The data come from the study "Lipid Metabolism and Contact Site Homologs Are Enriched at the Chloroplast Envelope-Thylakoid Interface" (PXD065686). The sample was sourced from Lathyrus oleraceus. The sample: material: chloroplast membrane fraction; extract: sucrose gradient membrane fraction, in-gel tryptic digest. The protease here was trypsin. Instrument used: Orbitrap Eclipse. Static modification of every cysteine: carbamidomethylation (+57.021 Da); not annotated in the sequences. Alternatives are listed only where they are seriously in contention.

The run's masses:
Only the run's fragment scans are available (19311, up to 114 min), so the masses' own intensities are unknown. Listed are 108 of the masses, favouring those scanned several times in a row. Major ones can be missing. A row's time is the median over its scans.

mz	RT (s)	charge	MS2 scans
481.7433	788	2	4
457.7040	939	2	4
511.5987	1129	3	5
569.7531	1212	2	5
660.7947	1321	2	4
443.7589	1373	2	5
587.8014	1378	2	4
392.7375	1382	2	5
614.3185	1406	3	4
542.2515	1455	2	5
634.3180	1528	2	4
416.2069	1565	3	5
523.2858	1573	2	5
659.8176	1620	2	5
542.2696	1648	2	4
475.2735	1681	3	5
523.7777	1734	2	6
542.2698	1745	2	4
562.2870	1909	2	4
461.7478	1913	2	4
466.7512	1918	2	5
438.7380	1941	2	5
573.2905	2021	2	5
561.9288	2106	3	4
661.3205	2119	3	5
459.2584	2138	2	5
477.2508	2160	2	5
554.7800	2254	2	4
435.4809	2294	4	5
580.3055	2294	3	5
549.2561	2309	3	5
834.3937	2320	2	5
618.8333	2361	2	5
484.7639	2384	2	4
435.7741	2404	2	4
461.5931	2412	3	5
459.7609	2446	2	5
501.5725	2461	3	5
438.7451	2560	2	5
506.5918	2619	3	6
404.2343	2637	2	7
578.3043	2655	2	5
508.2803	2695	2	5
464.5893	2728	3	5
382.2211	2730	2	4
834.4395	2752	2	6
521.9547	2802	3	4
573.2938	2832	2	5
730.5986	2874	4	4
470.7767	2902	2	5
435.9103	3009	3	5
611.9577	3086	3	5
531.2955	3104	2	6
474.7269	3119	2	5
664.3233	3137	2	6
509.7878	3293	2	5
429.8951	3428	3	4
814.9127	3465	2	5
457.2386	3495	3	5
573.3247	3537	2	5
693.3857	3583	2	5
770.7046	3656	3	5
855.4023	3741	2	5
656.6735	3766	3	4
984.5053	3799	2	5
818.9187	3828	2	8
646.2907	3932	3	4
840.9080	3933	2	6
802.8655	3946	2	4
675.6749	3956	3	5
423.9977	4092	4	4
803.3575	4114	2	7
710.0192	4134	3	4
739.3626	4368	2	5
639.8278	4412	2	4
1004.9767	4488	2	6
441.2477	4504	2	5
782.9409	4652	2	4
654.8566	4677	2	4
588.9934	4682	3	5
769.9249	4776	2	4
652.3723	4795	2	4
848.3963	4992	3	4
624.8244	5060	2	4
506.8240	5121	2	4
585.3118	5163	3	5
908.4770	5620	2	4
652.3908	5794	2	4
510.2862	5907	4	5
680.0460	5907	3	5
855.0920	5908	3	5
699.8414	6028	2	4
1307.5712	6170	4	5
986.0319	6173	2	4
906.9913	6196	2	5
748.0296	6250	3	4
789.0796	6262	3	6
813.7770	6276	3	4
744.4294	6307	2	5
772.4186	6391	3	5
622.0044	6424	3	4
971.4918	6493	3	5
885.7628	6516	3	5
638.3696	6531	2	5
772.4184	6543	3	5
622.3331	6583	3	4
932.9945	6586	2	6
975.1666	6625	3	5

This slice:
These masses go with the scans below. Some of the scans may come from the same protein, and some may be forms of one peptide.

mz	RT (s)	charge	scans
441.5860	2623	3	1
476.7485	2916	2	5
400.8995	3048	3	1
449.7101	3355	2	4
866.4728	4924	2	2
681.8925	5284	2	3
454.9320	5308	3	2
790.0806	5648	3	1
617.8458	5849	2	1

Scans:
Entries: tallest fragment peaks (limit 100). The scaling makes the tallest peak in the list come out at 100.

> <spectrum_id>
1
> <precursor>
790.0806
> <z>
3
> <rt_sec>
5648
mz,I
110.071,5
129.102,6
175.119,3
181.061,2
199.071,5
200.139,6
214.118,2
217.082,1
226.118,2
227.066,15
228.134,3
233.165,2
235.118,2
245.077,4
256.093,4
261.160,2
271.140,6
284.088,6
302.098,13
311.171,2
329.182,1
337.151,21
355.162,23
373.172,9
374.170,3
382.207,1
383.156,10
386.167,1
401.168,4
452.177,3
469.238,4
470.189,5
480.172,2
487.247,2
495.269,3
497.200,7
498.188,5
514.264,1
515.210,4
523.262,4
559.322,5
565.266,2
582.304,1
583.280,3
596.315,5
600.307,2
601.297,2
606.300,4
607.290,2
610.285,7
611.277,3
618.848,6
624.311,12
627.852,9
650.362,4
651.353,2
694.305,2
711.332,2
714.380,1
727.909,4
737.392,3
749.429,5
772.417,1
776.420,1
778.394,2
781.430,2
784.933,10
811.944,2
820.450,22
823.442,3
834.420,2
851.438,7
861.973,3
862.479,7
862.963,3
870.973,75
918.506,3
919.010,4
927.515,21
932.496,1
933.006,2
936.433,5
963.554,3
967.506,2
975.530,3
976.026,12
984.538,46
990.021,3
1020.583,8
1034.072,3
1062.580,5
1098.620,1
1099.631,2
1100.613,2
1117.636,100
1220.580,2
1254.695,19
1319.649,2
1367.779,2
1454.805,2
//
Ranking: {"EDGVNITANSLHPGTIVTNLFR": "99%"}
Identified fragments:
- 110.071: immonium H
- 175.119: y1
- 200.139: internal NI-CO
- 214.118: internal VN
- 217.082: a2
- 227.066: b2-H2O
- 228.134: internal NI
- 233.165: internal LF-CO
- 235.118: internal HP
- 245.077: b2
- 261.160: internal LF
- 271.140: internal GVN
- 284.088: b3-H2O
- 302.098: b3
- 311.171: internal NIT-H2O
- 329.182: internal NIT
- 373.172: a4
- 374.170: internal TANS
- 383.156: b4-H2O
- 386.167: internal DGVN
- 401.168: b4
- 497.200: b5-H2O
- 498.188: b5-NH3
- 515.210: b5
- 559.322: y10^2
- 610.285: b6-H2O
- 618.848: y11-H2O^2
- 627.852: y11^2
- 650.362: y5
- 711.332: b7-H2O
- 727.909: y13^2
- 749.429: y6
- 776.420: y14-NH3^2
- 784.933: y14^2
- 820.450: y15^2
- 861.973: y16-H2O^2
- 870.973: y16^2
- 918.506: y17-H2O^2
- 919.010: y17-NH3^2
- 927.515: y17^2
- 963.554: y8
- 975.530: y18-H2O^2
- 976.026: y18-NH3^2
- 984.538: y18^2
- 1020.583: y9
- 1034.072: y19^2
- 1062.580: y20^2
- 1099.631: y10-H2O
- 1100.613: y10-NH3
- 1117.636: y10
- 1254.695: y11
- 1367.779: y12
- 1454.805: y13

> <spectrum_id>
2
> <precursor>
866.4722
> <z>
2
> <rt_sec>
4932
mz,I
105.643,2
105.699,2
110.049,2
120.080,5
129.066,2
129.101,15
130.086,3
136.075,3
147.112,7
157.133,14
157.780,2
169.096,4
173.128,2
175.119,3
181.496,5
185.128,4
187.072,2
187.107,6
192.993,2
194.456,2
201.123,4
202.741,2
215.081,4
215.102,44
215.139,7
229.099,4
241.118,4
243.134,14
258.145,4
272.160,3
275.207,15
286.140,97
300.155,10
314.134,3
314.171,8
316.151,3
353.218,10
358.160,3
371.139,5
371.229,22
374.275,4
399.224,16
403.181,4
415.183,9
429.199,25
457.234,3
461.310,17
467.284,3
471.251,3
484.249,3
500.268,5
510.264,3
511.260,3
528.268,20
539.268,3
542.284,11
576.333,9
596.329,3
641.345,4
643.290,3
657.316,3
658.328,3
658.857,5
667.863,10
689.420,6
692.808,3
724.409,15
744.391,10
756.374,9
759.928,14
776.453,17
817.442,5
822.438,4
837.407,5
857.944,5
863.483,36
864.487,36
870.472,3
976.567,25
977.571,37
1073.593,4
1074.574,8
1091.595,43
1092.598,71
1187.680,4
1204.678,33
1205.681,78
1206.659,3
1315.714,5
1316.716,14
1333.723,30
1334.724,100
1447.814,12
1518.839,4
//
Ranking: {"VDAIELDLSSLDSVKK": "99%"}
Identified fragments:
- 129.101: y1-H2O
- 130.086: y1-NH3
- 147.112: y1
- 157.133: internal AI-CO
- 173.128: internal LS-CO
- 185.128: internal AI
- 187.072: internal DA
- 187.107: a2
- 201.123: internal LS
- 215.102: b2
- 215.139: internal IE-CO
- 243.134: internal IE
- 258.145: a3
- 275.207: y2
- 286.140: b3
- 300.155: internal DAI
- 314.171: internal AIE
- 316.151: internal DLS
- 358.160: internal ELD
- 371.229: a4
- 374.275: y3
- 399.224: b4
- 403.181: internal DLSS
- 429.199: internal DAIE
- 461.310: y4
- 500.268: a5
- 528.268: b5
- 576.333: y5
- 641.345: b6
- 658.857: y12-NH3^2
- 689.420: y6
- 756.374: b7
- 776.453: y7
- 863.483: y8
- 864.487: y8+i
- 976.567: y9
- 1073.593: y10-H2O
- 1074.574: y10-NH3
- 1091.595: y10
- 1204.678: y11
- 1315.714: y12-H2O
- 1333.723: y12

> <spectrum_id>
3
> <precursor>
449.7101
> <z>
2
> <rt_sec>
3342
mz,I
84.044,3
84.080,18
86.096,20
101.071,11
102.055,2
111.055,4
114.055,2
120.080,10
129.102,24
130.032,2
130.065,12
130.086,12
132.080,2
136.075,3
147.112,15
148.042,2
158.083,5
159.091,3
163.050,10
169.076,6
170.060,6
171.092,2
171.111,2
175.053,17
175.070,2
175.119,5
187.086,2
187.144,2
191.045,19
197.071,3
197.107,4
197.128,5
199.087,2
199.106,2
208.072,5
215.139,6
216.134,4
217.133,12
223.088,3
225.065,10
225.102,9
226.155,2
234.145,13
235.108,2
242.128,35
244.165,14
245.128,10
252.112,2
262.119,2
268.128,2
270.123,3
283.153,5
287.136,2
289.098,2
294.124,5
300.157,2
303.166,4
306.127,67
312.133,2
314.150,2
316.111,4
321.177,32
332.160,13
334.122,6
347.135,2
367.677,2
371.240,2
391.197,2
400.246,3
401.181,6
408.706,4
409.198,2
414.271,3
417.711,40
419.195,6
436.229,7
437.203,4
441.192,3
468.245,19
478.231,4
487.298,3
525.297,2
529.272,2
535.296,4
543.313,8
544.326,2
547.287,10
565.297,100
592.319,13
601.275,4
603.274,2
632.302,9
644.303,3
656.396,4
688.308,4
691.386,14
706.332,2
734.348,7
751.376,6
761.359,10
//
Ranking: {"M[Oxidation]WPFSSK": "99%"}
Identified fragments:
- 84.080: immonium K-NH3
- 120.080: immonium F
- 129.102: y1-H2O
- 130.086: y1-NH3
- 147.112: y1
- 159.091: immonium W
- 216.134: y2-H2O
- 234.145: y2
- 270.123: b2-CH4SO
- 283.153: y5^2
- 303.166: y3-H2O
- 306.127: a2
- 314.150: internal PFS-H2O
- 316.111: b2-H2O
- 321.177: y3
- 332.160: internal PFS
- 334.122: b2
- 367.677: y6-NH3^2
- 417.711: precursor-CH4SO^2
- 419.195: internal PFSS
- 441.192: precursor-NH3^2
- 468.245: y4
- 547.287: y5-H2O
- 565.297: y5
- 601.275: b5-CH4SO
- 688.308: b6-CH4SO
- 734.348: y6-NH3
- 751.376: y6

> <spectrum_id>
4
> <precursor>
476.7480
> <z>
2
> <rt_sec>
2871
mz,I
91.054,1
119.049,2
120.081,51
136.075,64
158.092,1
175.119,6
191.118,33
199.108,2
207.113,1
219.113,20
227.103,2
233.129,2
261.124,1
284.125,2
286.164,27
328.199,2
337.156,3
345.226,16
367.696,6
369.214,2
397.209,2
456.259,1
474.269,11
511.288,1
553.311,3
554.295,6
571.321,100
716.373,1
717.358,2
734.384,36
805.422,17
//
Ranking: {"FAYPEGIR": "99%"}
Identified fragments:
- 120.081: immonium F
- 136.075: immonium Y
- 158.092: y1-NH3
- 175.119: y1
- 191.118: a2
- 199.108: internal PE-CO
- 219.113: b2
- 227.103: internal PE
- 233.129: internal YP-CO
- 261.124: internal YP
- 284.125: internal PEG
- 286.164: y5^2
- 328.199: y3-NH3
- 345.226: y3
- 367.696: y6^2
- 397.209: internal PEGI
- 456.259: y4-H2O
- 474.269: y4
- 553.311: y5-H2O
- 554.295: y5-NH3
- 571.321: y5
- 716.373: y6-H2O
- 717.358: y6-NH3
- 734.384: y6
- 805.422: y7

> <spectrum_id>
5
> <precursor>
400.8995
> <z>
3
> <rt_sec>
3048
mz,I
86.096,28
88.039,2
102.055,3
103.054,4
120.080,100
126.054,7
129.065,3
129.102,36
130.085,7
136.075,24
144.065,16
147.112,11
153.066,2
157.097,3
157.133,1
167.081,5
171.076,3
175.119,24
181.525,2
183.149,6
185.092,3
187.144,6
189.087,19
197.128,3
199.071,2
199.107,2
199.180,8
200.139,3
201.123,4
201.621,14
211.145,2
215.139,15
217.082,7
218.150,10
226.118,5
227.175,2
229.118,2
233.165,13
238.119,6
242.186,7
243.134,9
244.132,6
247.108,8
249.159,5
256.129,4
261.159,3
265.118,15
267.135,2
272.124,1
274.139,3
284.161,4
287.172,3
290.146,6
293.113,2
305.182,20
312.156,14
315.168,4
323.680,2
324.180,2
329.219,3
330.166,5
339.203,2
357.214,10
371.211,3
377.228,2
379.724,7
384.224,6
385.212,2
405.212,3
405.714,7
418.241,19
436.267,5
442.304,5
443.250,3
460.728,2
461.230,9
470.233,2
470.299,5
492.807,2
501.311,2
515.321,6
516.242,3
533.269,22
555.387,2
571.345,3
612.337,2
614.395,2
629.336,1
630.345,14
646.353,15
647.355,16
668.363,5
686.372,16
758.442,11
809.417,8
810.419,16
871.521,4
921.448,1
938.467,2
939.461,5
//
Ranking: {"DTILKDIPSAK": "99%"}
Identified fragments:
- 86.096: immonium L/I
- 88.039: a1
- 129.102: y1-H2O
- 130.085: y1-NH3
- 147.112: y1
- 189.087: a2
- 199.071: b2-H2O
- 200.139: y2-H2O
- 201.123: y2-NH3
- 201.621: y4^2
- 217.082: b2
- 218.150: y2
- 238.119: internal PSA-H2O
- 249.159: y5-H2O^2
- 256.129: internal PSA
- 287.172: y3-H2O
- 305.182: y3
- 312.156: b3-H2O
- 330.166: b3
- 357.214: internal LKD
- 371.211: y7-NH3^2
- 379.724: y7^2
- 384.224: y4-H2O
- 385.212: y4-NH3
- 436.267: y8^2
- 443.250: b4
- 470.299: internal ILKD
- 492.807: y9^2
- 515.321: y5
- 571.345: b5
- 612.337: y6-H2O
- 630.345: y6
- 668.363: b6-H2O
- 686.372: b6
- 758.442: y7
- 871.521: y8
Likely interfering peptide: FLEYLDKDR (3+), giving y1 175.119, b2 261.159, y2 290.146, y3 418.241, y4 533.269, y5 646.353, y6 809.417

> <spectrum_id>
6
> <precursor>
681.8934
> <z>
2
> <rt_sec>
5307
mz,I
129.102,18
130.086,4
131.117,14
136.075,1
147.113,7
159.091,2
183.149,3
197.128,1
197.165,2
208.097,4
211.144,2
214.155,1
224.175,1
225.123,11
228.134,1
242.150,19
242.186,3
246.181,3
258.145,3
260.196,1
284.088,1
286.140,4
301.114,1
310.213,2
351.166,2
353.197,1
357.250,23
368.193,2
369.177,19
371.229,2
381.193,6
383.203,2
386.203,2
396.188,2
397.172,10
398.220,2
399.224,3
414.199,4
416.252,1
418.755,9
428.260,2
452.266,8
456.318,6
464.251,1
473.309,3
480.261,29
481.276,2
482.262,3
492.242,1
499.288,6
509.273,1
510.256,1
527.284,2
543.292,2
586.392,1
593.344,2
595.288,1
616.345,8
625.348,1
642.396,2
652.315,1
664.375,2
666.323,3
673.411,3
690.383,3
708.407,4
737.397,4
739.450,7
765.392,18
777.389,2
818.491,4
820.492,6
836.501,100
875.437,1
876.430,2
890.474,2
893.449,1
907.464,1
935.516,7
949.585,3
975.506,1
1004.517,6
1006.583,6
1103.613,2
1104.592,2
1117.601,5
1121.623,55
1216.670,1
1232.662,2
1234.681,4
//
Ranking: {"KLWDFSINLVK": "90%"}
Identified fragments:
- 129.102: y1-H2O
- 130.086: y1-NH3
- 147.113: y1
- 159.091: immonium W
- 224.175: b2-H2O
- 242.186: b2
- 246.181: y2
- 428.260: b3
- 473.309: y4
- 543.292: b4
- 586.392: y5
- 777.389: b6
- 820.492: y7
- 890.474: b7
- 935.516: y8
- 1004.517: b8
- 1117.601: b9
- 1216.670: b10
- 1234.681: y10

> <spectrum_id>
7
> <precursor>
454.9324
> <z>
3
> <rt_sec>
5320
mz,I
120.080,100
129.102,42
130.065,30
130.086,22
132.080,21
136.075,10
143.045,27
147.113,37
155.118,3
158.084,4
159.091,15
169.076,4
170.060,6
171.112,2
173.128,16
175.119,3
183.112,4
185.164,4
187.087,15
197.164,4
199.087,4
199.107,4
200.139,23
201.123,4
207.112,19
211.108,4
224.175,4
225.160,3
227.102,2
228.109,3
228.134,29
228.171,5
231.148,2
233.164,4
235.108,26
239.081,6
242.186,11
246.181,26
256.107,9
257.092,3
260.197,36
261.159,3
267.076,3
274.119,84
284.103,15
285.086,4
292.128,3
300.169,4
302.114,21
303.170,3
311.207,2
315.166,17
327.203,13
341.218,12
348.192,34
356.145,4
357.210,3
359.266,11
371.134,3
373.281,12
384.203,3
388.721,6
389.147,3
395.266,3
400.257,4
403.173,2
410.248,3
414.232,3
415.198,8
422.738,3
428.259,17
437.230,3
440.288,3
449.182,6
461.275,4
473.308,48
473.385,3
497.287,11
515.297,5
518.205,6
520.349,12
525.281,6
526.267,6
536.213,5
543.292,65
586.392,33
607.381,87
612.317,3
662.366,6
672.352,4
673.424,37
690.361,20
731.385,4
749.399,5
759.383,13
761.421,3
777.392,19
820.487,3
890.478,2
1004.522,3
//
The same neutral mass as scan 6, at another charge and at about the same time. Recurring here: scan 6's b6, b7, b8, y1, y2, y4, y5 and y7.
Ranking: {"KLWDFSINLVK": "99%"}
Identified fragments:
- 120.080: immonium F
- 129.102: y1-H2O
- 130.086: y1-NH3
- 147.113: y1
- 159.091: immonium W
- 224.175: b2-H2O
- 225.160: b2-NH3
- 228.171: y2-H2O
- 242.186: b2
- 246.181: y2
- 315.166: internal SIN
- 327.203: internal NLV
- 341.218: internal INL
- 348.192: internal FSI
- 359.266: y3
- 415.198: internal LWD
- 437.230: b7-NH3^2
- 440.288: internal INLV
- 449.182: internal WDF
- 473.308: y4
- 515.297: a4
- 525.281: b4-H2O
- 526.267: b4-NH3
- 536.213: internal WDFS
- 543.292: b4
- 586.392: y5
- 662.366: a5
- 672.352: b5-H2O
- 673.424: y6
- 690.361: b5
- 749.399: a6
- 759.383: b6-H2O
- 777.392: b6
- 820.487: y7
- 890.478: b7
- 1004.522: b8

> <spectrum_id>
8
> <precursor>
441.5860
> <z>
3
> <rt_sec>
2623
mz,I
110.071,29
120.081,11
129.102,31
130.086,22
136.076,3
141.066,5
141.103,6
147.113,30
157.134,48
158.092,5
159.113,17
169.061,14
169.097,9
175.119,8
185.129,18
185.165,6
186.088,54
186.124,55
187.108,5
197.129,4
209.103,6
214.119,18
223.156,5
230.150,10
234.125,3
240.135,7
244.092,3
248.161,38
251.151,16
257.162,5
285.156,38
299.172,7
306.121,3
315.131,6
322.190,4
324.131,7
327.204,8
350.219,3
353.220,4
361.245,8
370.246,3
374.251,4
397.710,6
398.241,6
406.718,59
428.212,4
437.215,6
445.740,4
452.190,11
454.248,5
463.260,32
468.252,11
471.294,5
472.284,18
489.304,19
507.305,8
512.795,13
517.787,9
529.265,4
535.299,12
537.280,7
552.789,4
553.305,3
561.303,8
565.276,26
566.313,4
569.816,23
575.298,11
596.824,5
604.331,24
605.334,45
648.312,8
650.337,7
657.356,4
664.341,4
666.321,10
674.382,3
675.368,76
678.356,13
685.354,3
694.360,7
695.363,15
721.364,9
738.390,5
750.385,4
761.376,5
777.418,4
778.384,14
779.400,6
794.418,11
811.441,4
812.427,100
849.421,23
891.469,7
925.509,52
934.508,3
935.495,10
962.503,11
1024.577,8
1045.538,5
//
Ranking: {"LANVLHAN[Deamidated]QLTK": "99%"}
Identified fragments:
- 110.071: immonium H
- 129.102: y1-H2O
- 130.086: y1-NH3
- 147.113: y1
- 157.134: a2
- 158.092: internal AN-CO
- 185.129: b2
- 186.088: internal AN
- 186.124: internal NV-CO
- 209.103: internal HA
- 214.119: internal NV
- 223.156: internal LH-CO
- 230.150: y2-H2O
- 244.092: internal N[Deamidated]Q
- 248.161: y2
- 251.151: internal LH
- 285.156: internal ANV
- 299.172: b3
- 315.131: internal AN[Deamidated]Q
- 322.190: internal LHA
- 324.131: internal HAN[Deamidated]
- 327.204: internal NVL
- 350.219: internal VLH
- 361.245: y3
- 370.246: a4
- 397.710: y7-H2O^2
- 398.241: b4
- 406.718: y7^2
- 428.212: internal AN[Deamidated]QL
- 437.215: internal LHAN[Deamidated]
- 452.190: internal HAN[Deamidated]Q
- 463.260: y8^2
- 471.294: y4-H2O
- 489.304: y4
- 512.795: y9^2
- 561.303: y10-NH3^2
- 569.816: y10^2
- 596.824: y11-NH3^2
- 604.331: y5
- 605.334: y11^2
- 657.356: y6-H2O
- 675.368: y6
- 794.418: y7-H2O
- 812.427: y7
- 925.509: y8
- 934.508: a9
- 962.503: b9
- 1024.577: y9

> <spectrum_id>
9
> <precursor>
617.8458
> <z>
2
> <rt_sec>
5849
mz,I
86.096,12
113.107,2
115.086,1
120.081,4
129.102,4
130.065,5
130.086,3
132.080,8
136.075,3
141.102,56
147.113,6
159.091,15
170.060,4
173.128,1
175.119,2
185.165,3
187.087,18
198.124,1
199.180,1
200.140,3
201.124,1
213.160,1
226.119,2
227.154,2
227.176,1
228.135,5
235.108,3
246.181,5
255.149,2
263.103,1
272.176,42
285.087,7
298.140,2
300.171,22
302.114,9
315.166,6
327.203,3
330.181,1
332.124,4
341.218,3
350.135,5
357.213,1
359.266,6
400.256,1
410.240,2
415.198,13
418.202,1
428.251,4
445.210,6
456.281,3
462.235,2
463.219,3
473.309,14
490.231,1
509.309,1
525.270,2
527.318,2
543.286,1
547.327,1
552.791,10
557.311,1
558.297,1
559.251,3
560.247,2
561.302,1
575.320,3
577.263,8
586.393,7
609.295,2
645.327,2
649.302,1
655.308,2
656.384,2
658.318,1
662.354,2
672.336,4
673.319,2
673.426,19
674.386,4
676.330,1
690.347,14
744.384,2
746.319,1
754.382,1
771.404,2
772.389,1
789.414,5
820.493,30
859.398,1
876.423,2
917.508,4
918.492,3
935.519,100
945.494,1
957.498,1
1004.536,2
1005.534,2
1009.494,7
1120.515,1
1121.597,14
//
Compared with scan 6, this peptide measures about 128.10 Da lighter. Recurring here: that scan's y1, y2, y4, y5, y7 and y8. Moved by the same mass: that scan's b3 to 300.171 (b2 here), b4 to 415.198 (b3 here), b6 to 649.302 (b5 here), b8 to 876.423 (b7 here).
Ranking: {"LWDFSINLVK": "99%"}
Identified fragments:
- 86.096: immonium L/I
- 120.081: immonium F
- 129.102: y1-H2O
- 130.086: y1-NH3
- 147.113: y1
- 159.091: immonium W
- 173.128: internal SI-CO
- 185.165: internal LV-CO
- 200.140: internal IN-CO
- 201.124: internal SI
- 213.160: internal LV
- 228.135: internal IN
- 235.108: internal FS
- 246.181: y2
- 263.103: internal DF
- 272.176: a2
- 300.171: b2
- 302.114: internal WD
- 315.166: internal SIN
- 327.203: internal NLV
- 332.124: internal DFS-H2O
- 341.218: internal INL
- 350.135: internal DFS
- 359.266: y3
- 415.198: b3
- 428.251: internal SINL
- 456.281: y4-NH3
- 462.235: internal FSIN
- 463.219: internal DFSI
- 473.309: y4
- 552.791: y9-NH3^2
- 561.302: y9^2
- 586.393: y5
- 649.302: b5
- 673.426: y6
- 820.493: y7
- 859.398: b7-NH3
- 876.423: b7
- 917.508: y8-H2O
- 918.492: y8-NH3
- 935.519: y8
- 1121.597: y9

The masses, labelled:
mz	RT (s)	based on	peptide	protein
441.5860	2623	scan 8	LANVLHAN[Deamidated]QLTK	TIC32
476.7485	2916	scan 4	FAYPEGIR	TIC32
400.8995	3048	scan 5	DTILKDIPSAK	TIC32
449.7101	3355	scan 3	M[Oxidation]WPFSSK	TIC32
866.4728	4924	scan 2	VDAIELDLSSLDSVKK	TIC32
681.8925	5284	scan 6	KLWDFSINLVK	TIC32
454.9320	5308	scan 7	KLWDFSINLVK	TIC32
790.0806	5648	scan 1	EDGVNITANSLHPGTIVTNLFR	TIC32
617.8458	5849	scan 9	LWDFSINLVK	TIC32

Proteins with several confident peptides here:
- Scans 1, 2, 3, 4, 5, 6, 7, 8 and 9: 8 peptides of Short-chain dehydrogenase TIC 32, chloroplastic (TIC32, Q6RVV4). These scans cover residues 1-7, 72-98, 176-183, 204-215, 219-240 and 304-314 of its 316 residues.